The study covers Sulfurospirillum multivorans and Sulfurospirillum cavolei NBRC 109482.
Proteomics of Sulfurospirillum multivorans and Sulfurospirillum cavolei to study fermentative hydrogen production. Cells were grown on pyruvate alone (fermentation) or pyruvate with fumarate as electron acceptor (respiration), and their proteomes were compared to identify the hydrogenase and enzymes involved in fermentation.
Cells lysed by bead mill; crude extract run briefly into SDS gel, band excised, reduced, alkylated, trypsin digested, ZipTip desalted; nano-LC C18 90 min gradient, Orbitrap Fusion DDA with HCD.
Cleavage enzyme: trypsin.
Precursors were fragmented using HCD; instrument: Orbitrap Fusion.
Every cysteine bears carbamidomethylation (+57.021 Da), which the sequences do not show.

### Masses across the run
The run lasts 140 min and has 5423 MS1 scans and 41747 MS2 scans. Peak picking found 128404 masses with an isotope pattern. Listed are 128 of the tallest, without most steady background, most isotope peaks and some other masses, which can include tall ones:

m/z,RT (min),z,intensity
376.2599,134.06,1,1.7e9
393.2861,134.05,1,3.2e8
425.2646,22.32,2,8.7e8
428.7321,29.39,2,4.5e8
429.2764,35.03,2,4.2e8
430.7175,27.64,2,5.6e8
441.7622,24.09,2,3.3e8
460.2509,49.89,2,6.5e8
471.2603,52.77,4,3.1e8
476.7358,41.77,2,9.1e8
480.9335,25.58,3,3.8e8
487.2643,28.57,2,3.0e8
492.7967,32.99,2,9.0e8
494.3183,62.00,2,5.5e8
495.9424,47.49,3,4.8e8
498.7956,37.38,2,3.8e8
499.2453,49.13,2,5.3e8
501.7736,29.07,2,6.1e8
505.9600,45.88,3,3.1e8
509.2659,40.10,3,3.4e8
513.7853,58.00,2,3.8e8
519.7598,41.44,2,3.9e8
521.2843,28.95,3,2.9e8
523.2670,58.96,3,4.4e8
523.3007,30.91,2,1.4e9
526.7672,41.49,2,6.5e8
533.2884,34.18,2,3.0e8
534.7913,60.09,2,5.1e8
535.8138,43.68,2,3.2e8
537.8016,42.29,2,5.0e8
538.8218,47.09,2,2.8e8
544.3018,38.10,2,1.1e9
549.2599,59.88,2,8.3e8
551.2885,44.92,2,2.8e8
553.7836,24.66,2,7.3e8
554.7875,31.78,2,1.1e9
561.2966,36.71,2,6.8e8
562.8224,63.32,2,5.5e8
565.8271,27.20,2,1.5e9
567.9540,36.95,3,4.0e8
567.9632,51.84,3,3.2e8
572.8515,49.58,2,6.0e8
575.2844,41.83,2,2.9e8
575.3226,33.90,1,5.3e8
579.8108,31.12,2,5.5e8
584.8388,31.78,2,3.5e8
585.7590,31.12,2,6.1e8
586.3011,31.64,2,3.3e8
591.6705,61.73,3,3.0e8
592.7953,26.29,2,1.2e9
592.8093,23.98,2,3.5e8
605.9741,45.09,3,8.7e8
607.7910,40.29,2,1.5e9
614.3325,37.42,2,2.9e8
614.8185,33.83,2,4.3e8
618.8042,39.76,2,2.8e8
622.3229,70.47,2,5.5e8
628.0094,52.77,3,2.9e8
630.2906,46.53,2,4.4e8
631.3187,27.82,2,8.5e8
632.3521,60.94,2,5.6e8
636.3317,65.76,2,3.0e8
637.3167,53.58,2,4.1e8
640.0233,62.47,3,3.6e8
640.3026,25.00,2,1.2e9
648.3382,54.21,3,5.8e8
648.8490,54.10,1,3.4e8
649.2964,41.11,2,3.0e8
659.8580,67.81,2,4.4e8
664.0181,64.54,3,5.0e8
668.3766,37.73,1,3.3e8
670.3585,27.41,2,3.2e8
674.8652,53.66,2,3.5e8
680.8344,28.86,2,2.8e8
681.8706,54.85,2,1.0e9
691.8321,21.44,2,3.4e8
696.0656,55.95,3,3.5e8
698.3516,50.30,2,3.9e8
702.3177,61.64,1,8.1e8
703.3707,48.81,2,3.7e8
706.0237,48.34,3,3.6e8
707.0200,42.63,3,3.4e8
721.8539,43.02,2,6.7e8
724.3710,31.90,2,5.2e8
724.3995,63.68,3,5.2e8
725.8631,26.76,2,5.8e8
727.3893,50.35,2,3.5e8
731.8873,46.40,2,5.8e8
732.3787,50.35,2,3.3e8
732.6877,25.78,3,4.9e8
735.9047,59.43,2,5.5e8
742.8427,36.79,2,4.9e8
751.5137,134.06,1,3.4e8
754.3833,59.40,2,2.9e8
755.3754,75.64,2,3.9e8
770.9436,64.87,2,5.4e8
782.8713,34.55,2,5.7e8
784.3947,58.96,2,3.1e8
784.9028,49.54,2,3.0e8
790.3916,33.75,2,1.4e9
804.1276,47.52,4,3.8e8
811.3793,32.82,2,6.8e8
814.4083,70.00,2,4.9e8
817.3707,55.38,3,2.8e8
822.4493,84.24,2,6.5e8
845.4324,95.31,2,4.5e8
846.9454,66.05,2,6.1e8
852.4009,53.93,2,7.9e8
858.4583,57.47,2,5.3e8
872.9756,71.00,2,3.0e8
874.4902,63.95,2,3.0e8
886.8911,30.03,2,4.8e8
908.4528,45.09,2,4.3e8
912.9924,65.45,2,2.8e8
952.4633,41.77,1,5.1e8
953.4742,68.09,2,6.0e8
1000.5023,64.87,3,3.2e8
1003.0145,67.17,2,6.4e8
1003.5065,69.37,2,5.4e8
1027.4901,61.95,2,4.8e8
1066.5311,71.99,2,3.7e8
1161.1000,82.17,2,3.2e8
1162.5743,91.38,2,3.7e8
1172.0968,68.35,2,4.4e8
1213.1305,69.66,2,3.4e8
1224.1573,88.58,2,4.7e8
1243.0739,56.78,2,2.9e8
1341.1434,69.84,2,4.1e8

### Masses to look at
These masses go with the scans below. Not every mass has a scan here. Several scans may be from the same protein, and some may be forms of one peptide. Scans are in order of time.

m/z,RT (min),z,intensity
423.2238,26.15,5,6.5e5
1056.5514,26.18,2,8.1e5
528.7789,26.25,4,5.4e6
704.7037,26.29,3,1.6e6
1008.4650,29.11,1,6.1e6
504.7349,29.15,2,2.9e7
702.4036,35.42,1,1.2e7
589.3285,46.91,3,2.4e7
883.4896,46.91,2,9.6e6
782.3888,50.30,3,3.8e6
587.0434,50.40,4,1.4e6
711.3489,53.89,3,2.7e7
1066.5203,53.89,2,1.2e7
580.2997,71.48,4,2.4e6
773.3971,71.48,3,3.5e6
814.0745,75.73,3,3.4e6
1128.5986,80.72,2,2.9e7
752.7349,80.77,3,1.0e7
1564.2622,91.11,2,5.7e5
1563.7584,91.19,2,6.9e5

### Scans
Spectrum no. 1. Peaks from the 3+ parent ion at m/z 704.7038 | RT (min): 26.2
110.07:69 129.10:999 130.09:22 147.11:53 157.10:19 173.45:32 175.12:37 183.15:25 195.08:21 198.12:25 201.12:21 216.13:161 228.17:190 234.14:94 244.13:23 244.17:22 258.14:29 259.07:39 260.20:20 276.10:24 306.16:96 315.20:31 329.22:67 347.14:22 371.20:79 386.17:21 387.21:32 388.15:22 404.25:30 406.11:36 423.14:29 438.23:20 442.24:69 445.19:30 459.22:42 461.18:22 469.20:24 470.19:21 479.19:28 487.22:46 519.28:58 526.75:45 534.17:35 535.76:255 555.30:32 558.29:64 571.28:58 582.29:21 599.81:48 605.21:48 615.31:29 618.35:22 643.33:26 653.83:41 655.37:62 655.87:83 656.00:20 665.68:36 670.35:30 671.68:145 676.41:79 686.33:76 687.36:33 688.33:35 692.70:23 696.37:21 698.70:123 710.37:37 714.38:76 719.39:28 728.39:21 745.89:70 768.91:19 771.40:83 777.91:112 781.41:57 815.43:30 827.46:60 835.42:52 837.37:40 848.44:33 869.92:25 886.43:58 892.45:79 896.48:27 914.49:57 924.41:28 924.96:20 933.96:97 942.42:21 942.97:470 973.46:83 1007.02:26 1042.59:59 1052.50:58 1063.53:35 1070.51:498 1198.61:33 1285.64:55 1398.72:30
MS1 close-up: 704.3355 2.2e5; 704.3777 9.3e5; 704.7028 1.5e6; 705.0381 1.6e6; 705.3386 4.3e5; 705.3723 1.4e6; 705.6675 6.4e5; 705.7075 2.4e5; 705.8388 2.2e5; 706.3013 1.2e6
Assignments: 147.11 y1+, 234.14 y2+, 371.20 y3+, 442.24 y4+, 571.28 y5+, 670.35 y6+, 771.40 y7+, 886.43 y8+, 973.46 y9+, 1070.51 y10+, 535.76 y10++, 1198.61 y11+, 599.81 y11++, 1285.64 y12+, 643.33 y12++, 1398.72 y13+, 777.91 y15++, 835.42 y16++, 892.45 y17++, 942.97 y18++, 1007.02 y19++, 671.68 y19+++, 228.17 b2+, 329.22 b3+, 558.29 b5+, 615.31 b6+, 714.38 b7+, 827.46 b8+, 914.49 b9+, 1042.59 b10+, 129.10 y1-H2O+, 130.09 y1-NH3+, 216.13 y2-H2O+, 1052.50 y10-H2O+, 526.75 y10-H2O++, 768.91 y15-H2O++, 933.96 y18-H2O++, 696.37 b7-H2O+, 896.48 b9-H2O+, 698.70 parent-H2O+++, 157.10 GV internal, 201.12 LS internal, 386.17 NDGV internal, 388.15 TNDG internal, 445.19 DTVE internal, 459.22 KTND internal, 110.07 immonium H
Top candidate: VKTNDGVLSKPSDTVEAHSK, probability 99%
Protein: Fibronectin domain-containing lipoprotein (SMUL_0845, A0AA86AM29)

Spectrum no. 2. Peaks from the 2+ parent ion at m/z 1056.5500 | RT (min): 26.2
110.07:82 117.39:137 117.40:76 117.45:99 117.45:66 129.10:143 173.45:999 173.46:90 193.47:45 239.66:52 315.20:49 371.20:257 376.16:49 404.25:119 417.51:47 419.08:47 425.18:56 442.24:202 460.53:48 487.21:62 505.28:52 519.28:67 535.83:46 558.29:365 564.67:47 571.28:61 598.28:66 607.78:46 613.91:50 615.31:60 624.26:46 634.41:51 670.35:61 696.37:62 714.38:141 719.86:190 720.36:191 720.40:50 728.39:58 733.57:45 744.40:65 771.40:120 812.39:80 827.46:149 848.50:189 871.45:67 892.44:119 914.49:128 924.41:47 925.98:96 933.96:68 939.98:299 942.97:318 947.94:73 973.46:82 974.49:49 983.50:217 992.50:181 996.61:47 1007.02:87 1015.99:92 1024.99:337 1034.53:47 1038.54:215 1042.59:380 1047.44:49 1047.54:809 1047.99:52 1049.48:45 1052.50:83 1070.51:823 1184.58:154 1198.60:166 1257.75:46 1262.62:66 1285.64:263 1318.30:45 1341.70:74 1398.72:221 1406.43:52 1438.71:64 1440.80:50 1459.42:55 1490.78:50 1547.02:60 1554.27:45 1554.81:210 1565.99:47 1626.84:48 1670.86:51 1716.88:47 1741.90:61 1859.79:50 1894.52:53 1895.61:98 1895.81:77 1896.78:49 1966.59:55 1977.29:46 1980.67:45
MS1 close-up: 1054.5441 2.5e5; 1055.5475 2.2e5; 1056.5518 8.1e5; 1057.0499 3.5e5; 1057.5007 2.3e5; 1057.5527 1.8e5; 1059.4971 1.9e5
The same neutral mass as scan 1, in a different charge state and at about the same time. Recurring here: that scan's y9+, y10+, y11+, y12+, y13+, y17++, y18++ and y19++.
Assignments: 371.20 y3+, 442.24 y4+, 571.28 y5+, 670.35 y6+, 771.40 y7+, 973.46 y9+, 1070.51 y10+, 1198.60 y11+, 1285.64 y12+, 1398.72 y13+, 1554.81 y15+, 892.44 y17++, 942.97 y18++, 1007.02 y19++, 558.29 b5+, 615.31 b6+, 714.38 b7+, 827.46 b8+, 914.49 b9+, 1042.59 b10+, 1341.70 b13+, 1670.86 b16+, 1741.90 b17+, 871.45 b17++, 939.98 b18++, 983.50 b19++, 129.10 y1-H2O+, 1052.50 y10-H2O+, 933.96 y18-H2O++, 598.28 b6-NH3+, 696.37 b7-H2O+, 974.49 b19-H2O++, 1047.54 parent-H2O++, 425.18 EAHS internal, 110.07 immonium H
Top candidate: VKTNDGVLSKPSDTVEAHSK, probability 99%
Protein: Fibronectin domain-containing lipoprotein (SMUL_0845, A0AA86AM29)

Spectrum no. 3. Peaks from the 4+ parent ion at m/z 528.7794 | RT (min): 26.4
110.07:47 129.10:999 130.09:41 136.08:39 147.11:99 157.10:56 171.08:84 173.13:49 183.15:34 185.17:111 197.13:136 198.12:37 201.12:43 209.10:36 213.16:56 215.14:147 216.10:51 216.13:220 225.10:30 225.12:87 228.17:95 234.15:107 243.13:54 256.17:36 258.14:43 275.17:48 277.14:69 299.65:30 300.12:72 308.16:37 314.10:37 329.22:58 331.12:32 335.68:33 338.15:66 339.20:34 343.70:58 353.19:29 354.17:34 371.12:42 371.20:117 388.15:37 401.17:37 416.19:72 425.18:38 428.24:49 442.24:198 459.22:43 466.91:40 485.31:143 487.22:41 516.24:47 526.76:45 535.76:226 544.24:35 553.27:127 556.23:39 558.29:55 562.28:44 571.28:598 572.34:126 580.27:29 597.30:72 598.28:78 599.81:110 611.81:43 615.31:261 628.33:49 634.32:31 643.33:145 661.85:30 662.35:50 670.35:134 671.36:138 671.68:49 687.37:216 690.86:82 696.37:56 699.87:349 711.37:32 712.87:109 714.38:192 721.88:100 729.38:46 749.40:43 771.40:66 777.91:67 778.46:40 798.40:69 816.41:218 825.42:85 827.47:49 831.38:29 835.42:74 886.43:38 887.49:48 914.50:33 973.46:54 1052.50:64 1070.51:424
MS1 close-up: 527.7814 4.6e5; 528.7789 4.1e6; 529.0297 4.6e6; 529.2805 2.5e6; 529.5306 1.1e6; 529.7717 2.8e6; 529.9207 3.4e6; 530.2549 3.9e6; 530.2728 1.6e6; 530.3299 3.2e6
The same neutral mass as scan 1, in a different charge state and at about the same time. Recurring here: that scan's y9+, y10+, y10++, y11++, y12++, y15++, y16++ and y19+++.
Assignments: 147.11 y1+, 234.15 y2+, 371.20 y3+, 442.24 y4+, 571.28 y5+, 670.35 y6+, 335.68 y6++, 771.40 y7+, 886.43 y8+, 973.46 y9+, 1070.51 y10+, 535.76 y10++, 599.81 y11++, 643.33 y12++, 699.87 y13++, 466.91 y13+++, 749.40 y14++, 777.91 y15++, 835.42 y16++, 671.68 y19+++, 228.17 b2+, 329.22 b3+, 558.29 b5+, 615.31 b6+, 308.16 b6++, 714.38 b7+, 827.47 b8+, 914.50 b9+, 671.36 b13++, 721.88 b14++, 129.10 y1-H2O+, 130.09 y1-NH3+, 216.13 y2-H2O+, 353.19 y3-H2O+, 553.27 y5-H2O+, 277.14 y5-H2O++, 1052.50 y10-H2O+, 526.76 y10-H2O++, 634.32 y12-H2O++, 690.86 y13-H2O++, 597.30 b6-H2O+, 598.28 b6-NH3+, 299.65 b6-NH3++, 696.37 b7-H2O+, 662.35 b13-H2O++, 712.87 b14-H2O++, 157.10 GV internal, 173.13 LS-CO internal, 185.17 VL-CO internal, 201.12 LS internal, 209.10 AH internal, 213.16 VL internal, 216.10 TN internal, 225.10 HS internal, 300.12 PSD internal, 331.12 TND internal, 338.15 EAH internal, 388.15 TNDG internal, 401.17 PSDT internal, 425.18 EAHS internal, 459.22 KTND internal, 110.07 immonium H
Top candidate: VKTNDGVLSKPSDTVEAHSK, probability 99%
Protein: Fibronectin domain-containing lipoprotein (SMUL_0845, A0AA86AM29)
Probable second peptide in the scan: ELEDSPIQK (2+), giving 243.13 b2+, 275.17 y2+, 485.31 y4+, 572.34 y5+, 687.37 y6+, 816.41 y7+

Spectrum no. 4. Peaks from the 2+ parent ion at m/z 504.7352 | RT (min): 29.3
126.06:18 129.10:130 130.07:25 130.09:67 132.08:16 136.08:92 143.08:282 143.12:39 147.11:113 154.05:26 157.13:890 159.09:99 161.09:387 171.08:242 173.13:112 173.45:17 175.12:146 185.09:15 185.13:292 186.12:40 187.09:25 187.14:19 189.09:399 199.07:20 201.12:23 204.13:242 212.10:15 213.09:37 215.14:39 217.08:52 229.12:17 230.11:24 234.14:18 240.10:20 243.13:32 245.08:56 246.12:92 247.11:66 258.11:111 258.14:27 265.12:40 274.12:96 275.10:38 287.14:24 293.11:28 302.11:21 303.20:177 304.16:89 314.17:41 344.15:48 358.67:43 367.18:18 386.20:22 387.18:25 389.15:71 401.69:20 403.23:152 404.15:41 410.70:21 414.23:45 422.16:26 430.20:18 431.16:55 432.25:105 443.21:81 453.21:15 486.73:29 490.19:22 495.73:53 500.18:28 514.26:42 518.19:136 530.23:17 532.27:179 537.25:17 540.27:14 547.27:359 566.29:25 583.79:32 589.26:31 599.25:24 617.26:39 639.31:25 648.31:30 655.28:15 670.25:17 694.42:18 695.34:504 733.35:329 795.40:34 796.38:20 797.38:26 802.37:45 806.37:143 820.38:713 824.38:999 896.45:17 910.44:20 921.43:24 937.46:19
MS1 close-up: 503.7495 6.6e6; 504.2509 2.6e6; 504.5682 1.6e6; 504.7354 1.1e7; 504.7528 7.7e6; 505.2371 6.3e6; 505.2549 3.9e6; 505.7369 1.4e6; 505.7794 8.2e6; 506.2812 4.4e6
Assignments: 147.11 y1+, 204.13 y2+, 303.20 y3+, 432.25 y4+, 547.27 y5+, 733.35 y6+, 367.18 y6++, 820.38 y7+, 410.70 y7++, 921.43 y8+, 189.09 b2+, 129.10 y1-H2O+, 130.09 y1-NH3+, 186.12 y2-H2O+, 414.23 y4-H2O+, 358.67 y6-NH3++, 802.37 y7-H2O+, 401.69 y7-H2O++, 171.08 b2-H2O+, 258.11 b3-H2O+, 161.09 a2+, 495.73 parent-H2O++, 344.15 DEV internal, 389.15 SWD internal, 431.16 WDE internal, 490.19 TSWD internal, 518.19 SWDE internal, 530.23 WDEV internal, 159.09 immonium W
Top candidate: STSWDEVGK, probability 99%
Protein: Fibronectin domain-containing lipoprotein (SMUL_0845, A0AA86AM29)

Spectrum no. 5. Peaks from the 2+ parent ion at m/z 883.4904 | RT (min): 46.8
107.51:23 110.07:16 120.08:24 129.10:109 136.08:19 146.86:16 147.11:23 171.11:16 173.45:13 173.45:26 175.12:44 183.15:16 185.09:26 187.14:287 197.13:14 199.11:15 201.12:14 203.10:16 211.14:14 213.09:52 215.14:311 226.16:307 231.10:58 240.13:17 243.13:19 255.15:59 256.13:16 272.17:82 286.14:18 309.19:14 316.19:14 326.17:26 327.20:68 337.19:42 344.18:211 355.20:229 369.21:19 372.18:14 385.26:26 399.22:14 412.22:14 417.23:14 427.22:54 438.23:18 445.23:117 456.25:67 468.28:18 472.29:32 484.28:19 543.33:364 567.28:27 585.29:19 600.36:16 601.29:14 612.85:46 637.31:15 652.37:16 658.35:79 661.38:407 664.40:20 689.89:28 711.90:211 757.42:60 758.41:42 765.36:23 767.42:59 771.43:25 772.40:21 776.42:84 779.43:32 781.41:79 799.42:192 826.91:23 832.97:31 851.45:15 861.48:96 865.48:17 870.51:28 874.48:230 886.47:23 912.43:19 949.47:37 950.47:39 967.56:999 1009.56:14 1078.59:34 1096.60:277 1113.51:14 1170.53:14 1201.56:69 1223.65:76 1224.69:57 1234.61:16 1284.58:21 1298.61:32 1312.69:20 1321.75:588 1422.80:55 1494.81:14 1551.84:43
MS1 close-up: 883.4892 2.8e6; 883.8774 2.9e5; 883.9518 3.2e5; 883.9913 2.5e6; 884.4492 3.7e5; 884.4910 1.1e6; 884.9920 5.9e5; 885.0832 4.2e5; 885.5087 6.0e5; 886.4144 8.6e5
Assignments: 175.12 y1+, 272.17 y2+, 385.26 y3+, 472.29 y4+, 543.33 y5+, 658.35 y6+, 757.42 y7+, 870.51 y8+, 967.56 y9+, 484.28 y9++, 1096.60 y10+, 1224.69 y11+, 612.85 y11++, 1321.75 y12+, 661.38 y12++, 1422.80 y13+, 711.90 y13++, 1551.84 y14+, 776.42 y14++, 832.97 y15++, 215.14 b2+, 344.18 b3+, 445.23 b4+, 799.42 b7+, 1009.56 b9+, 1223.65 b11+, 1494.81 b14+, 255.15 y2-NH3+, 1078.59 y10-H2O+, 767.42 y14-H2O++, 197.13 b2-H2O+, 326.17 b3-H2O+, 427.22 b4-H2O+, 652.37 b6-H2O+, 781.41 b7-H2O+, 187.14 a2+, 316.19 a3+, 417.23 a4+, 771.43 a7+, 874.48 parent-H2O++, 171.11 TP-CO internal, 183.15 PI-CO internal, 199.11 TP internal, 201.12 SL internal, 203.10 ET-CO internal, 211.14 PI internal, 213.09 ET-H2O internal, 226.16 PK internal, 231.10 ET internal, 243.13 LE internal, 286.14 VDA internal, 309.19 TPK-H2O internal, 327.20 TPK internal, 337.19 PKE-H2O internal, 355.20 PKE internal, 369.21 ASLP internal, 399.22 IVDA internal, 456.25 ETPK internal, 468.28 KEPI internal, 664.40 PKEPIV internal
Top candidate: TLETPKEPIVDASLPR, probability 99%
Protein: Fibronectin domain-containing lipoprotein (SMUL_0845, A0AA86AM29)

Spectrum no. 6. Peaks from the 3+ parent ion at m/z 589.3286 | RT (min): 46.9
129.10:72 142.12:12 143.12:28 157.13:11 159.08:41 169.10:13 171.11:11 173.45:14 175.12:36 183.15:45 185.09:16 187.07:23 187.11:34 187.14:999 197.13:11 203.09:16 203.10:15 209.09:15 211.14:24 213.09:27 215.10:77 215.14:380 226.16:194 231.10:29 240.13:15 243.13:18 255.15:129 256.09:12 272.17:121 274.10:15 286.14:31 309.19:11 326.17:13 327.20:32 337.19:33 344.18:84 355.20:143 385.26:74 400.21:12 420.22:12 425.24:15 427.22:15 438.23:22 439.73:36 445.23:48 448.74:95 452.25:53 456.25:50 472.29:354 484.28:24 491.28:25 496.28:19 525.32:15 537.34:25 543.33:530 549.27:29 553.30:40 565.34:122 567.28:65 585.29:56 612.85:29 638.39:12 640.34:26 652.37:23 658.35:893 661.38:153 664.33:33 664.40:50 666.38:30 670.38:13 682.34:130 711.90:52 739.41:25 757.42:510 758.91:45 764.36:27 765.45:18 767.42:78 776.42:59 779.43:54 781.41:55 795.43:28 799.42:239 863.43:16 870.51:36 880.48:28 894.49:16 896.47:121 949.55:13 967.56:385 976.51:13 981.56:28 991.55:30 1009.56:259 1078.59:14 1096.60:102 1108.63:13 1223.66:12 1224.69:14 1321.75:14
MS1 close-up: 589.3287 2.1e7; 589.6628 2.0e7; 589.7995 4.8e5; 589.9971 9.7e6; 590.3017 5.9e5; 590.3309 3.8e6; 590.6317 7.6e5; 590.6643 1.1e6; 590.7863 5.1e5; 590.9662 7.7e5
Same neutral mass as scan 5, at another charge and at about the same time. Shared peaks include that scan's y9++, y10+, y11+, y11++, y12+, y12++, y13++ and y14++.
Assignments: 175.12 y1+, 272.17 y2+, 385.26 y3+, 472.29 y4+, 543.33 y5+, 658.35 y6+, 757.42 y7+, 870.51 y8+, 967.56 y9+, 484.28 y9++, 1096.60 y10+, 1224.69 y11+, 612.85 y11++, 1321.75 y12+, 661.38 y12++, 711.90 y13++, 776.42 y14++, 215.14 b2+, 344.18 b3+, 445.23 b4+, 670.38 b6+, 799.42 b7+, 400.21 b7++, 896.47 b8+, 448.74 b8++, 1009.56 b9+, 1108.63 b10+, 1223.66 b11+, 255.15 y2-NH3+, 525.32 y5-H2O+, 640.34 y6-H2O+, 739.41 y7-H2O+, 949.55 y9-H2O+, 1078.59 y10-H2O+, 767.42 y14-H2O++, 197.13 b2-H2O+, 326.17 b3-H2O+, 427.22 b4-H2O+, 652.37 b6-H2O+, 781.41 b7-H2O+, 439.73 b8-H2O++, 991.55 b9-H2O+, 496.28 b9-H2O++, 187.14 a2+, 981.56 a9+, 159.08 AS internal, 183.15 PI-CO internal, 187.07 DA internal, 187.11 VD-CO internal, 203.10 ET-CO internal, 211.14 PI internal, 213.09 ET-H2O internal, 215.10 VD internal, 226.16 PK internal, 231.10 ET internal, 243.13 LE internal, 256.09 DAS-H2O internal, 274.10 DAS internal, 286.14 VDA internal, 309.19 TPK-H2O internal, 327.20 TPK internal, 337.19 PKE-H2O internal, 355.20 PKE internal, 425.24 PIVD internal, 452.25 PKEP internal, 456.25 ETPK internal, 565.34 PKEPI internal, 664.40 PKEPIV internal
Top candidate: TLETPKEPIVDASLPR, probability 99%
Protein: Fibronectin domain-containing lipoprotein (SMUL_0845, A0AA86AM29)

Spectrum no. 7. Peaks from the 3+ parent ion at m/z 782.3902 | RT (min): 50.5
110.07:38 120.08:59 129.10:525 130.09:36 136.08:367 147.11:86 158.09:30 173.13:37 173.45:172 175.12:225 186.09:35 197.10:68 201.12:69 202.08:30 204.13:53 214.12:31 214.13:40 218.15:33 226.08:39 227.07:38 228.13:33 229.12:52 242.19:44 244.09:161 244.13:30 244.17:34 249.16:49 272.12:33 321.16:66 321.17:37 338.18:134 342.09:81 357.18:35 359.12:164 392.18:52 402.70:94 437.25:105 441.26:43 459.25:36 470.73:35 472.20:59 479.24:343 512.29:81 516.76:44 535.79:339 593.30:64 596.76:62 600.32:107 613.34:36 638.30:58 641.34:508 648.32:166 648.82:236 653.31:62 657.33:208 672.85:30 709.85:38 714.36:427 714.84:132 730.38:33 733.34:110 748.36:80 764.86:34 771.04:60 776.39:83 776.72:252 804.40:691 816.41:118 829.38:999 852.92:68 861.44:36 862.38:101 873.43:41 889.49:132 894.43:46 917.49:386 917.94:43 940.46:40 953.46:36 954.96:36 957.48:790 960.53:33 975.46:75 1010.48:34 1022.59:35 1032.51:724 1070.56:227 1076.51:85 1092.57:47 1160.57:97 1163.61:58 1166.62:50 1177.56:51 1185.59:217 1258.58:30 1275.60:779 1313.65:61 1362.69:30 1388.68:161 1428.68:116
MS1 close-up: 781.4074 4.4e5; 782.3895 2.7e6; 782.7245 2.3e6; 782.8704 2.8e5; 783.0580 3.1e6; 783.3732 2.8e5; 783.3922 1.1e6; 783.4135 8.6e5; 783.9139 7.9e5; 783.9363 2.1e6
Assignments: 175.12 y1+, 338.18 y2+, 437.25 y3+, 600.32 y4+, 714.36 y5+, 829.38 y6+, 957.48 y7+, 479.24 y7++, 1070.56 y8+, 535.79 y8++, 1185.59 y9+, 593.30 y9++, 1313.65 y10+, 657.33 y10++, 1428.68 y11+, 714.84 y11++, 852.92 y13++, 214.13 b2+, 441.26 b4+, 512.29 b5+, 641.34 b6+, 321.17 b6++, 804.40 b7+, 402.70 b7++, 917.49 b8+, 459.25 b8++, 1032.51 b9+, 516.76 b9++, 1160.57 b10+, 1275.60 b11+, 638.30 b11++, 1388.68 b12+, 816.41 b14++, 873.43 b15++, 954.96 b16++, 158.09 y1-NH3+, 321.16 y2-NH3+, 940.46 y7-NH3+, 470.73 y7-NH3++, 648.32 y10-H2O++, 648.82 y10-NH3++, 197.10 b2-NH3+, 1258.58 b11-NH3+, 613.34 a6+, 889.49 a8+, 776.39 parent-H2O+++, 776.72 parent-NH3+++, 186.09 NA internal, 201.12 ID-CO internal, 228.13 LN internal, 229.12 ID internal, 242.19 IK internal, 244.09 DQ internal, 244.13 KD internal, 357.18 IDQ internal, 359.12 DQD internal, 392.18 YID internal, 472.20 IDQD internal, 136.08 immonium Y
Top candidate: GRLNAEYIDQDIKDNYVYR, probability 99%
Protein: Fibronectin domain-containing lipoprotein (SMUL_0845, A0AA86AM29)

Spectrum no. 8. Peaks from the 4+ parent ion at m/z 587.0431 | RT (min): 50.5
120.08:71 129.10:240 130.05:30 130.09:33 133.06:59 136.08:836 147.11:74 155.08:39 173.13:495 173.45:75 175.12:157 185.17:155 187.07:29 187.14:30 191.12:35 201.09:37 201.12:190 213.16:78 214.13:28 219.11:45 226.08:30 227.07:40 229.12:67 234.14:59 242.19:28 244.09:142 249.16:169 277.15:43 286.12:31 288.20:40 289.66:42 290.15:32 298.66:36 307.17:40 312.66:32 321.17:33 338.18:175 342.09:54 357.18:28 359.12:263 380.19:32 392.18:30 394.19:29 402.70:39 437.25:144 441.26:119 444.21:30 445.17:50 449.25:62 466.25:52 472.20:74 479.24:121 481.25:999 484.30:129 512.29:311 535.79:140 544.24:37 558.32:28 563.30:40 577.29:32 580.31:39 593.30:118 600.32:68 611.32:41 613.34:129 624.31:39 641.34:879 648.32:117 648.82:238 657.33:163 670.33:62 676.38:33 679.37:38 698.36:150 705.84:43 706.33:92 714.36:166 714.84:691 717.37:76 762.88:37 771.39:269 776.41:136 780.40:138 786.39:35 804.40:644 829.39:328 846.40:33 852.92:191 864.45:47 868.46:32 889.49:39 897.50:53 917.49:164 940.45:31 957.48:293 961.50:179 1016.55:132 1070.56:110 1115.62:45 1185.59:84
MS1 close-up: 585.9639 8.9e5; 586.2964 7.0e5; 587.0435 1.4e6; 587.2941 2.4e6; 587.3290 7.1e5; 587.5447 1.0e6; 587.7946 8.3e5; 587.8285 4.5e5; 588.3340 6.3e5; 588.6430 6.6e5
The same neutral mass as scan 7, in a different charge state and at about the same time. Recurring here: scan 7's y7++, y8+, y8++, y9+, y9++, y10++, y11++ and y13++.
Assignments: 175.12 y1+, 338.18 y2+, 437.25 y3+, 600.32 y4+, 714.36 y5+, 829.39 y6+, 957.48 y7+, 479.24 y7++, 1070.56 y8+, 535.79 y8++, 1185.59 y9+, 593.30 y9++, 657.33 y10++, 714.84 y11++, 771.39 y12++, 852.92 y13++, 214.13 b2+, 441.26 b4+, 512.29 b5+, 641.34 b6+, 321.17 b6++, 804.40 b7+, 402.70 b7++, 917.49 b8+, 940.45 y7-NH3+, 648.32 y10-H2O++, 648.82 y10-NH3++, 705.84 y11-H2O++, 706.33 y11-NH3++, 762.88 y12-NH3++, 624.31 b6-NH3+, 312.66 b6-NH3++, 786.39 b7-H2O+, 394.19 b7-NH3++, 484.30 a5+, 613.34 a6+, 776.41 a7+, 889.49 a8+, 201.09 AE internal, 201.12 ID-CO internal, 229.12 ID internal, 242.19 IK internal, 244.09 DQ internal, 249.16 YI-CO internal, 277.15 YI internal, 357.18 IDQ internal, 359.12 DQD internal, 392.18 YID internal, 472.20 IDQD internal, 136.08 immonium Y
Top candidate: GRLNAEYIDQDIKDNYVYR, probability 99%
Protein: Fibronectin domain-containing lipoprotein (SMUL_0845, A0AA86AM29)

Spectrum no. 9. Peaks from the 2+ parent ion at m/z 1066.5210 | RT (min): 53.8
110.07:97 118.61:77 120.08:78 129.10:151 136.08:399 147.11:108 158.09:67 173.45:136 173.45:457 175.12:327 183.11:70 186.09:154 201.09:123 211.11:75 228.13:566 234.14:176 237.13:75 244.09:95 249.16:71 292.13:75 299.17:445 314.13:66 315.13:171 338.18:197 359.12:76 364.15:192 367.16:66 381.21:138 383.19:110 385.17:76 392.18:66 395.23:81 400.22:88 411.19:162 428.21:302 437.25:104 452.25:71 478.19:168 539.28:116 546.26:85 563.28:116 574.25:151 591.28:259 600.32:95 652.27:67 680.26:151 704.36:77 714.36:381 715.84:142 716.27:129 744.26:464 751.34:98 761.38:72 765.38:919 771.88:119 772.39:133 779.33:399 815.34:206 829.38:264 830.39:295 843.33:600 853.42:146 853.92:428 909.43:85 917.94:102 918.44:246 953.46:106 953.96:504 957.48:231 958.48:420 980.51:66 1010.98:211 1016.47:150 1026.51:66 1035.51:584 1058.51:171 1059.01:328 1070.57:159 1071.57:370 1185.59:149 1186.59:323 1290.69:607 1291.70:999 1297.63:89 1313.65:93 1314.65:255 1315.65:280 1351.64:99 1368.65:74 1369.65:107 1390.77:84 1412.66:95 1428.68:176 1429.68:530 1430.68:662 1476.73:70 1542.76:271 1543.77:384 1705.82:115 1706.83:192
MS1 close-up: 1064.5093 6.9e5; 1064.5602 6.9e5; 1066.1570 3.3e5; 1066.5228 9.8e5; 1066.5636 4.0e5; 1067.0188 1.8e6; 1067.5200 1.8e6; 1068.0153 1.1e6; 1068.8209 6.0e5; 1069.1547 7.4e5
Relative to scan 8, this peptide measures about 213.12 Da lighter. Shared peaks include scan 8's y2+, y3+, y4+, y5+, y6+, y7+, y8+ and y9+. Shifted by that mass: that scan's b4+ to 228.13 (b2+ here), b5+ to 299.17 (b3+ here), b6+ to 428.21 (b4+ here), b7+ to 591.28 (b5+ here), b8+ to 704.36 (b6+ here).
Assignments: 175.12 y1+, 338.18 y2+, 437.25 y3+, 600.32 y4+, 714.36 y5+, 829.38 y6+, 957.48 y7+, 1070.57 y8+, 1185.59 y9+, 1313.65 y10+, 1428.68 y11+, 228.13 b2+, 299.17 b3+, 428.21 b4+, 591.28 b5+, 704.36 b6+, 158.09 y1-NH3+, 211.11 b2-NH3+, 411.19 b4-NH3+, 574.25 b5-NH3+, 400.22 a4+, 563.28 a5+, 315.13 NAE internal, 359.12 DQD internal, 364.15 AEY internal, 392.18 YID internal, 478.19 NAEY internal, 136.08 immonium Y
Top candidate: LNAEYIDQDIKDNYVYR, probability 99%
Protein: Fibronectin domain-containing lipoprotein (SMUL_0845, A0AA86AM29)

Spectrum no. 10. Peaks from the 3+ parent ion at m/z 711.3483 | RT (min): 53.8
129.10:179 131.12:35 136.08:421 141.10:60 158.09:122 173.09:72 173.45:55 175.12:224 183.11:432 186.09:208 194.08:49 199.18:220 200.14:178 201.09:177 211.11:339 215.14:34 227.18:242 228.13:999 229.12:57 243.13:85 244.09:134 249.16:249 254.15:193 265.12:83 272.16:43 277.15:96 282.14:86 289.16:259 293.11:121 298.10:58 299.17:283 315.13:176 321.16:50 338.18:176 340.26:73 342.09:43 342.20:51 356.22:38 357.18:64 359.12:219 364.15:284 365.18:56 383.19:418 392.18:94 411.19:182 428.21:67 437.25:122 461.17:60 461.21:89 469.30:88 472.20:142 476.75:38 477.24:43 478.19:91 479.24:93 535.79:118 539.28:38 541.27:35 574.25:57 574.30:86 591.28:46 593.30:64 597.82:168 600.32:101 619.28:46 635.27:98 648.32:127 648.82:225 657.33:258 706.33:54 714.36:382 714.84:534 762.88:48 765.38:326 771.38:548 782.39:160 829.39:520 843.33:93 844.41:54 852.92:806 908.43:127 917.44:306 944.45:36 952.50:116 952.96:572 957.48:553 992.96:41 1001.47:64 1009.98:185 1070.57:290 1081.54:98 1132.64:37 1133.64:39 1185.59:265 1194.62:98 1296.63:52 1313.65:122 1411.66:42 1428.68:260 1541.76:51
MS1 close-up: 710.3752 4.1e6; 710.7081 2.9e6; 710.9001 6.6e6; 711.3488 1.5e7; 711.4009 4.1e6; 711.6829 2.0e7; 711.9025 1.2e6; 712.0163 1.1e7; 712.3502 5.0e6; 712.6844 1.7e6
Same neutral mass as scan 9, at another charge and at about the same time. Shared peaks include that scan's y4+, y5+, y6+, y7+, y8+, y9+, y10+ and y11+.
Assignments: 175.12 y1+, 338.18 y2+, 437.25 y3+, 600.32 y4+, 714.36 y5+, 829.39 y6+, 957.48 y7+, 479.24 y7++, 1070.57 y8+, 535.79 y8++, 1185.59 y9+, 593.30 y9++, 1313.65 y10+, 657.33 y10++, 1428.68 y11+, 714.84 y11++, 1541.76 y12+, 771.38 y12++, 852.92 y13++, 917.44 y14++, 952.96 y15++, 1009.98 y16++, 228.13 b2+, 299.17 b3+, 428.21 b4+, 591.28 b5+, 158.09 y1-NH3+, 321.16 y2-NH3+, 1296.63 y10-NH3+, 648.32 y10-H2O++, 648.82 y10-NH3++, 1411.66 y11-NH3+, 706.33 y11-NH3++, 762.88 y12-NH3++, 844.41 y13-NH3++, 908.43 y14-H2O++, 944.45 y15-NH3++, 1001.47 y16-NH3++, 211.11 b2-NH3+, 282.14 b3-NH3+, 411.19 b4-NH3+, 574.25 b5-NH3+, 200.14 a2+, 173.09 AE-CO internal, 186.09 NA internal, 201.09 AE internal, 229.12 ID internal, 244.09 DQ internal, 249.16 YI-CO internal, 265.12 EY-CO internal, 277.15 YI internal, 293.11 EY internal, 315.13 NAE internal, 357.18 IDQ internal, 359.12 DQD internal, 364.15 AEY internal, 392.18 YID internal, 472.20 IDQD internal, 477.24 AEYI internal, 478.19 NAEY internal, 136.08 immonium Y
Top candidate: LNAEYIDQDIKDNYVYR, probability 99%
Protein: Fibronectin domain-containing lipoprotein (SMUL_0845, A0AA86AM29)
Probable second peptide in the scan: LILEVAAHLGDNR (2+), giving 227.18 b2+, 289.16 y2+, 340.26 b3+, 461.21 y4+, 469.30 b4+, 574.30 y5+, 782.39 y7+, 952.50 y9+, 1081.54 y10+, 1132.64 b11+, 1194.62 y11+

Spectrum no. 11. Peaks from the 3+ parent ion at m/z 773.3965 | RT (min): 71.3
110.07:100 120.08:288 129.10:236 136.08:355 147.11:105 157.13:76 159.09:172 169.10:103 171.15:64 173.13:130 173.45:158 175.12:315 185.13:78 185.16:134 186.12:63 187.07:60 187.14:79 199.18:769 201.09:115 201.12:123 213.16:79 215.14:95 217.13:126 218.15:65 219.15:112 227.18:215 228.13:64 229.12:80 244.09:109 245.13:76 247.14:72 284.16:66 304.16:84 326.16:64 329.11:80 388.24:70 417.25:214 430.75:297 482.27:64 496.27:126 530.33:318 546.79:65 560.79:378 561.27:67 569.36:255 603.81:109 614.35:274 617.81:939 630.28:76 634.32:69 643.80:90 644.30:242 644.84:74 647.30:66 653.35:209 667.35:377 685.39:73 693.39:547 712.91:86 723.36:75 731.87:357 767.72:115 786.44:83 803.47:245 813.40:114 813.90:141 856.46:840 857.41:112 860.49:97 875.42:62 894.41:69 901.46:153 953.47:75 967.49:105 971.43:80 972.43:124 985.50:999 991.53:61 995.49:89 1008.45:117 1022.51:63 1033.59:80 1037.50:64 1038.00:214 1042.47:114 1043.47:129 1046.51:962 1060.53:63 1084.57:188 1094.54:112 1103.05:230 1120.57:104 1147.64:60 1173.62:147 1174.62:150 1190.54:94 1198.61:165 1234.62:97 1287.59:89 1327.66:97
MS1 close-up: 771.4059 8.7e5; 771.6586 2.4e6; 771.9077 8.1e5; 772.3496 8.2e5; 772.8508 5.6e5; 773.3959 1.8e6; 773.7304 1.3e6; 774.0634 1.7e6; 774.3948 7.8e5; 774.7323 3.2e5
Assignments: 175.12 y1+, 304.16 y2+, 417.25 y3+, 530.33 y4+, 693.39 y5+, 856.46 y6+, 985.50 y7+, 1084.57 y8+, 1198.61 y9+, 1327.66 y10+, 875.42 y14++, 953.47 y15++, 1046.51 y16++, 1103.05 y17++, 227.18 b2+, 569.36 b4+, 803.47 b6+, 860.49 b7+, 430.75 b7++, 991.53 b8+, 496.27 b8++, 1120.57 b9+, 560.79 b9++, 1234.62 b10+, 617.81 b10++, 667.35 b11++, 731.87 b12++, 813.40 b13++, 967.49 y7-H2O+, 1037.50 y16-H2O++, 1038.00 y16-NH3++, 1094.54 y17-NH3++, 786.44 b6-NH3+, 723.36 b12-NH3++, 199.18 a2+, 767.72 parent-NH3+++, 201.12 VE-CO internal, 229.12 VE internal, 244.09 EN internal, 110.07 immonium H, 136.08 immonium Y, 159.09 immonium W, 813.90 b13++ 13C
Top candidate: IIWRPHGMENVEYYIIER, probability 99%
Protein: Fibronectin domain-containing lipoprotein (SMUL_0845, A0AA86AM29)

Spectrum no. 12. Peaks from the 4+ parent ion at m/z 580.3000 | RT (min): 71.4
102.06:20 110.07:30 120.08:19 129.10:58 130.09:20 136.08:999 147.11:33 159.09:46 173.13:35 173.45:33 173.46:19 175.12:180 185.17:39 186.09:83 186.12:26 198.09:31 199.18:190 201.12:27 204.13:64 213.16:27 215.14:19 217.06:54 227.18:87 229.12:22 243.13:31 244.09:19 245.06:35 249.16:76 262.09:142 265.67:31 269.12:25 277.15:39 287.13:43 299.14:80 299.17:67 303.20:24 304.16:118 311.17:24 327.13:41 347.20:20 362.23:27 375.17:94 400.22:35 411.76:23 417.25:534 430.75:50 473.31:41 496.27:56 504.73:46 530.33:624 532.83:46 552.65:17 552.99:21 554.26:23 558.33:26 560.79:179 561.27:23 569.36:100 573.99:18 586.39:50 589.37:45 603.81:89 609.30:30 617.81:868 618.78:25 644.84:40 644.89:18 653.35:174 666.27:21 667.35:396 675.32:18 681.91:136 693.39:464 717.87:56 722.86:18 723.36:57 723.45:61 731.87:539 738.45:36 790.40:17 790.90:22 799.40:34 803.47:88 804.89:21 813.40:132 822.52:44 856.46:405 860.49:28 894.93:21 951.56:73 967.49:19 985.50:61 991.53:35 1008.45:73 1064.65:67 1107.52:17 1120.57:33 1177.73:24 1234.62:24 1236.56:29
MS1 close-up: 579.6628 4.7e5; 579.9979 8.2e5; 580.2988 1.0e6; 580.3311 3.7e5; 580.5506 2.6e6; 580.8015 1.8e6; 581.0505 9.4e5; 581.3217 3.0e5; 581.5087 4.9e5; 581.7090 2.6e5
The same neutral mass as scan 11, at another charge and at about the same time. Recurring here: scan 11's b13++, y1+, y2+, y3+, y4+, y5+, y6+ and y7+.
Assignments: 175.12 y1+, 304.16 y2+, 417.25 y3+, 530.33 y4+, 265.67 y4++, 693.39 y5+, 347.20 y5++, 856.46 y6+, 985.50 y7+, 227.18 b2+, 569.36 b4+, 803.47 b6+, 860.49 b7+, 430.75 b7++, 991.53 b8+, 496.27 b8++, 1120.57 b9+, 560.79 b9++, 1234.62 b10+, 617.81 b10++, 667.35 b11++, 731.87 b12++, 813.40 b13++, 894.93 b14++, 287.13 y2-NH3+, 400.22 y3-NH3+, 967.49 y7-H2O+, 609.30 b10-NH3++, 722.86 b12-H2O++, 723.36 b12-NH3++, 804.89 b13-NH3++, 199.18 a2+, 201.12 VE-CO internal, 215.14 IE-CO internal, 229.12 VE internal, 243.13 IE internal, 244.09 EN internal, 249.16 YI-CO internal, 277.15 YI internal, 299.14 YY-CO internal, 327.13 YY internal, 666.27 PHGMEN internal, 102.06 immonium E, 110.07 immonium H, 136.08 immonium Y, 159.09 immonium W
Top candidate: IIWRPHGMENVEYYIIER, probability 99%
Protein: Fibronectin domain-containing lipoprotein (SMUL_0845, A0AA86AM29)
Probable second peptide in the scan: M(ox)NIGQILEVHLGLVGK (3+), giving 147.11 y1+, 204.13 y2+, 262.09 b2+, 303.20 y3+, 375.17 b3+, 473.31 y5+, 586.39 y6+, 723.45 y7+, 822.52 y8+, 951.56 y9+, 1064.65 y10+, 1177.73 y11+

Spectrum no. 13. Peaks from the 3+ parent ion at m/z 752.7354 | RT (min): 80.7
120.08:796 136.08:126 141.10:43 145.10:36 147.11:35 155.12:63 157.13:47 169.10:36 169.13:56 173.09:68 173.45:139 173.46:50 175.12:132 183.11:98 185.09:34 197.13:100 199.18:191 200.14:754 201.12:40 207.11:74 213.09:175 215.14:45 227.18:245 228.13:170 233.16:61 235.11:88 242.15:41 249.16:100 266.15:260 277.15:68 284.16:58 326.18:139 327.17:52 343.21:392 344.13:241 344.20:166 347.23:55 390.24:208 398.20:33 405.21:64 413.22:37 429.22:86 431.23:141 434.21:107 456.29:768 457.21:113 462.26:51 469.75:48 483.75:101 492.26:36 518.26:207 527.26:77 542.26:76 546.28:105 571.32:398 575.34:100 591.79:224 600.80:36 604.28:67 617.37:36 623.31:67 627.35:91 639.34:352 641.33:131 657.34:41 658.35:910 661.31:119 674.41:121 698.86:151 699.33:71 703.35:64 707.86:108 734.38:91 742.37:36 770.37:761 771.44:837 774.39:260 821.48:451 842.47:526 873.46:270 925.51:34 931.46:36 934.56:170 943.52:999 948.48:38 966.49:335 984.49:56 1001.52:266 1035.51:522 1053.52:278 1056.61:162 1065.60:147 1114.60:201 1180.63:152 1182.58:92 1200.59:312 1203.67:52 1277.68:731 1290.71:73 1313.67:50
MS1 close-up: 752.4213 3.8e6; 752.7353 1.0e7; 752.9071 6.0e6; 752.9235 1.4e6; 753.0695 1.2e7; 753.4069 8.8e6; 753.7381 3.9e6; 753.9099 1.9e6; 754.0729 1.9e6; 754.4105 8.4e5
Assignments: 175.12 y1+, 343.21 y3+, 456.29 y4+, 571.32 y5+, 658.35 y6+, 771.44 y7+, 842.47 y8+, 943.52 y9+, 1056.61 y10+, 1203.67 y11+, 1290.71 y12+, 169.10 b2+, 398.20 b4+, 542.26 b6+, 641.33 b7+, 770.37 b8+, 966.49 b10+, 1053.52 b11+, 1200.59 b12+, 1313.67 b13+, 326.18 y3-NH3+, 925.51 y9-H2O+, 623.31 b7-H2O+, 948.48 b10-H2O+, 1035.51 b11-H2O+, 1182.58 b12-H2O+, 141.10 a2+, 242.15 a3+, 742.37 a8+, 145.10 TA-CO internal, 169.13 PV-CO internal, 173.09 TA internal, 183.11 IS-H2O internal, 197.13 PV internal, 201.12 IS internal, 207.11 SF-CO internal, 215.14 IT internal, 235.11 SF internal, 266.15 PVS-H2O internal, 284.16 PVS internal, 327.17 PTQ internal, 431.23 PVSF internal, 120.08 immonium F
Top candidate: APTQGSVEPVSFITAISDLPAR, probability 98%
Protein: Fibronectin domain-containing lipoprotein (SMUL_0845, A0AA86AM29)
Probable second peptide in the scan: NLPDMIFVIDTVK (2+), giving 147.11 y1+, 228.13 b2+, 347.23 y3+, 462.26 y4+, 575.34 y5+, 674.41 y6+, 821.48 y7+, 934.56 y8+, 1065.60 y9+, 1180.63 y10+, 1277.68 y11+

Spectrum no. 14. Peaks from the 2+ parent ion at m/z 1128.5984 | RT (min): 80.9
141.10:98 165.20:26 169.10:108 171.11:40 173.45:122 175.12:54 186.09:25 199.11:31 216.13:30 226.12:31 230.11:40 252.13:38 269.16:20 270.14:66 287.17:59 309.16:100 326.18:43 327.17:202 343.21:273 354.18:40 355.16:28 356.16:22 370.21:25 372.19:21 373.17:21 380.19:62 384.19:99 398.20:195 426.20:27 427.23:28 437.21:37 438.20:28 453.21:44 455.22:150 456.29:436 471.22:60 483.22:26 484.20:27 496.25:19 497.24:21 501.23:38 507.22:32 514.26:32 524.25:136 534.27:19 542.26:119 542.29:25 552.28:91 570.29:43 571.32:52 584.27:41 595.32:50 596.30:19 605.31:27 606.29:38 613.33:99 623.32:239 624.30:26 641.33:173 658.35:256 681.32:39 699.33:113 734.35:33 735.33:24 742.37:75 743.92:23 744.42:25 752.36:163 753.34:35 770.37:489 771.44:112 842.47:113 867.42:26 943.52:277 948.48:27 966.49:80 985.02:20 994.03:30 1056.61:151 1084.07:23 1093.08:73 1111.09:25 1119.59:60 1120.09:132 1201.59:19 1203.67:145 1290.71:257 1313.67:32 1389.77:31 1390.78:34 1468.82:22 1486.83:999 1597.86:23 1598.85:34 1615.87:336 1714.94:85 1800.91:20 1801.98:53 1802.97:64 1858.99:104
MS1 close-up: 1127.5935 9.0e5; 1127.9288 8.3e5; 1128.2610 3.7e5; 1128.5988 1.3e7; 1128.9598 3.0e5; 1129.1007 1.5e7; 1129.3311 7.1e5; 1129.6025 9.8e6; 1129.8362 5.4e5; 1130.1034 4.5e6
Same neutral mass as scan 13, at another charge and at about the same time. The peaks in common include scan 13's y5+, y6+, y7+, y8+, y9+, y10+, y11+ and y12+.
Assignments: 175.12 y1+, 343.21 y3+, 456.29 y4+, 571.32 y5+, 658.35 y6+, 771.44 y7+, 842.47 y8+, 943.52 y9+, 1056.61 y10+, 1203.67 y11+, 1290.71 y12+, 1389.77 y13+, 1486.83 y14+, 743.92 y14++, 1615.87 y15+, 1714.94 y16+, 1801.98 y17+, 1858.99 y18+, 994.03 y19++, 1093.08 y21++, 169.10 b2+, 270.14 b3+, 398.20 b4+, 455.22 b5+, 542.26 b6+, 641.33 b7+, 770.37 b8+, 867.42 b9+, 966.49 b10+, 1313.67 b13+, 1598.85 b16+, 1800.91 b18+, 326.18 y3-NH3+, 1468.82 y14-H2O+, 1597.86 y15-H2O+, 985.02 y19-H2O++, 1084.07 y21-H2O++, 252.13 b3-H2O+, 380.19 b4-H2O+, 437.21 b5-H2O+, 438.20 b5-NH3+, 524.25 b6-H2O+, 623.32 b7-H2O+, 624.30 b7-NH3+, 752.36 b8-H2O+, 753.34 b8-NH3+, 948.48 b10-H2O+, 141.10 a2+, 370.21 a4+, 427.23 a5+, 514.26 a6+, 613.33 a7+, 742.37 a8+, 1119.59 parent-H2O++, 1120.09 parent-NH3++, 171.11 PT-CO internal, 186.09 QG internal, 199.11 PT internal, 230.11 TQ internal, 309.16 PTQ-H2O internal, 327.17 PTQ internal, 372.19 QGSV internal, 373.17 GSVE internal, 384.19 PTQG internal, 471.22 PTQGS internal, 570.29 PTQGSV internal, 744.42 y14++ 13C, 1390.78 y13+ 13C, 1802.97 y17+ 13C
Top candidate: APTQGSVEPVSFITAISDLPAR, probability 99%
Protein: Fibronectin domain-containing lipoprotein (SMUL_0845, A0AA86AM29)

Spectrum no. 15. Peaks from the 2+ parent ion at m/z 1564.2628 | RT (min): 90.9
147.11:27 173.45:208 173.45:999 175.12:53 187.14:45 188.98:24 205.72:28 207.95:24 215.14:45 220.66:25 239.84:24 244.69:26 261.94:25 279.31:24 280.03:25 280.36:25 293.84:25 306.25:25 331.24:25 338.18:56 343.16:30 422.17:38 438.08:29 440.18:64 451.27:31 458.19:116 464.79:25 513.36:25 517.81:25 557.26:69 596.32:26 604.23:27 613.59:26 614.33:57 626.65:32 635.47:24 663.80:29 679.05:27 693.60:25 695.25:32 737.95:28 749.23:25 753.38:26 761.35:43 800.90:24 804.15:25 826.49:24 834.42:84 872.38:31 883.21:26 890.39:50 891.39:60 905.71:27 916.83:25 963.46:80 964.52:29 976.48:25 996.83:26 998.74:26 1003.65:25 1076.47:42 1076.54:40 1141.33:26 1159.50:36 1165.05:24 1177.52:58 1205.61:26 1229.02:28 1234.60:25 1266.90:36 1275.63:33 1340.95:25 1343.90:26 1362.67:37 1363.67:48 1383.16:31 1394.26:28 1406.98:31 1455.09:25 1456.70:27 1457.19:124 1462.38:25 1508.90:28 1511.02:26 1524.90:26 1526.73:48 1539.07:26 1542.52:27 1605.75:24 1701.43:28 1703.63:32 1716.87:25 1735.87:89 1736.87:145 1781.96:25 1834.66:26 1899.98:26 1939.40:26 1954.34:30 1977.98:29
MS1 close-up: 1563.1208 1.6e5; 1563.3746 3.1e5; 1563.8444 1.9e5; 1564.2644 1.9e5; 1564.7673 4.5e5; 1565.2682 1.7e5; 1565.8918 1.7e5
Assignments: 175.12 y1+, 338.18 y2+, 451.27 y3+, 614.33 y4+, 834.42 y6+, 963.46 y7+, 1076.54 y8+, 1275.63 y10+, 1362.67 y11+, 1735.87 y14+, 1456.70 y25++, 215.14 b2+, 596.32 y4-H2O+, 753.38 b8-H2O+, 187.14 a2+, 1363.67 y11+ 13C, 1457.19 y25++ 13C, 1736.87 y14+ 13C
Top candidate: TLPGSTDVGFEWTPIYSAQIEGYYLYR picked at isotope +1, probability 90%
Protein: Fibronectin domain-containing lipoprotein (SMUL_0845, A0AA86AM29)

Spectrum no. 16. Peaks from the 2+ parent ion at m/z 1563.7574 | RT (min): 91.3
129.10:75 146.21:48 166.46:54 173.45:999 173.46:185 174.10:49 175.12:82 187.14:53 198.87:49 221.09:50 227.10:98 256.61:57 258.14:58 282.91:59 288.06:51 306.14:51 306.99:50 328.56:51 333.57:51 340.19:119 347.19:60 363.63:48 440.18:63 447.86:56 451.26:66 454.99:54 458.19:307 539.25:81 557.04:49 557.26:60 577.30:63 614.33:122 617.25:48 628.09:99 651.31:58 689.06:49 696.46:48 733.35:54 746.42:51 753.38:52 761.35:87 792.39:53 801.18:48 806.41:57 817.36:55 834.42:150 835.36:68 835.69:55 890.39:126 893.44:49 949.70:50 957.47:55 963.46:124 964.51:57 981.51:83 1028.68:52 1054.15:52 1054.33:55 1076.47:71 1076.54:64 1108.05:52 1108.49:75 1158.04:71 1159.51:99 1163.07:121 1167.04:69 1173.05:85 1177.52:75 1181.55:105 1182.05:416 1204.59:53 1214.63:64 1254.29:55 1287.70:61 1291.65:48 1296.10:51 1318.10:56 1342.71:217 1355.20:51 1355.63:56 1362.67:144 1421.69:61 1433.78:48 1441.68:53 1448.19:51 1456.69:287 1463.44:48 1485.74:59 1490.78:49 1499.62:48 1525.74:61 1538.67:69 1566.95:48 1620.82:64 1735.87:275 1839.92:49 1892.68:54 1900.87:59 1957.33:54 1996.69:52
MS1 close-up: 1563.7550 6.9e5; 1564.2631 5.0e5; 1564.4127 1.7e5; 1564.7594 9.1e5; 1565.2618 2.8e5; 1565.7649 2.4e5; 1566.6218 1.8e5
Assignments: 175.12 y1+, 451.26 y3+, 614.33 y4+, 834.42 y6+, 963.46 y7+, 1076.54 y8+, 1204.59 y9+, 1362.67 y11+, 1525.74 y12+, 1735.87 y14+, 1456.69 y25++, 1620.82 y13-H2O+, 1448.19 y25-NH3++, 753.38 b8-H2O+, 957.47 b10-H2O+, 187.14 a2+
Top candidate: TLPGSTDVGFEWTPIYSAQIEGYYLYR, probability 90%
Protein: Fibronectin domain-containing lipoprotein (SMUL_0845, A0AA86AM29)

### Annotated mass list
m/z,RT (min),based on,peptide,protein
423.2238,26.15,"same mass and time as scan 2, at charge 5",VKTNDGVLSKPSDTVEAHSK,Fibronectin domain-containing lipoprotein (A0AA86AM29)
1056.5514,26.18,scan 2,VKTNDGVLSKPSDTVEAHSK,Fibronectin domain-containing lipoprotein (A0AA86AM29)
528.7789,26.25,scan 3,VKTNDGVLSKPSDTVEAHSK,Fibronectin domain-containing lipoprotein (A0AA86AM29)
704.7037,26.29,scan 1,VKTNDGVLSKPSDTVEAHSK,Fibronectin domain-containing lipoprotein (A0AA86AM29)
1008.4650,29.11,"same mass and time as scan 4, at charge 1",STSWDEVGK,Fibronectin domain-containing lipoprotein (A0AA86AM29)
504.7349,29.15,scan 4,STSWDEVGK,Fibronectin domain-containing lipoprotein (A0AA86AM29)
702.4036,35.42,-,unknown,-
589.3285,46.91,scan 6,TLETPKEPIVDASLPR,Fibronectin domain-containing lipoprotein (A0AA86AM29)
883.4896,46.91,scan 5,TLETPKEPIVDASLPR,Fibronectin domain-containing lipoprotein (A0AA86AM29)
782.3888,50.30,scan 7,GRLNAEYIDQDIKDNYVYR,Fibronectin domain-containing lipoprotein (A0AA86AM29)
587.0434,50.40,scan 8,GRLNAEYIDQDIKDNYVYR,Fibronectin domain-containing lipoprotein (A0AA86AM29)
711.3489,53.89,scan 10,LNAEYIDQDIKDNYVYR,Fibronectin domain-containing lipoprotein (A0AA86AM29)
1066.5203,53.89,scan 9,LNAEYIDQDIKDNYVYR,Fibronectin domain-containing lipoprotein (A0AA86AM29)
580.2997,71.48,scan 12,IIWRPHGMENVEYYIIER,Fibronectin domain-containing lipoprotein (A0AA86AM29)
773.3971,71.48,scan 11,IIWRPHGMENVEYYIIER,Fibronectin domain-containing lipoprotein (A0AA86AM29)
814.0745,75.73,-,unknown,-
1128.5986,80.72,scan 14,APTQGSVEPVSFITAISDLPAR,Fibronectin domain-containing lipoprotein (A0AA86AM29)
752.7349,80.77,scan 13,APTQGSVEPVSFITAISDLPAR,Fibronectin domain-containing lipoprotein (A0AA86AM29)
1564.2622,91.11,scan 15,TLPGSTDVGFEWTPIYSAQIEGYYLYR picked at isotope +1,Fibronectin domain-containing lipoprotein (A0AA86AM29)
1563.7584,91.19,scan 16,TLPGSTDVGFEWTPIYSAQIEGYYLYR,Fibronectin domain-containing lipoprotein (A0AA86AM29)

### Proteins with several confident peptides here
- Scans 1, 2, 3, 4, 5, 6, 7, 8, 9, 10, 11, 12, 13, 14, 15 and 16: 8 peptides of Fibronectin domain-containing lipoprotein (SMUL_0845, A0AA86AM29). These scans cover residues 8-23, 29-55, 117-138, 141-158, 163-171, 174-192 and 197-216 of its 403 residues.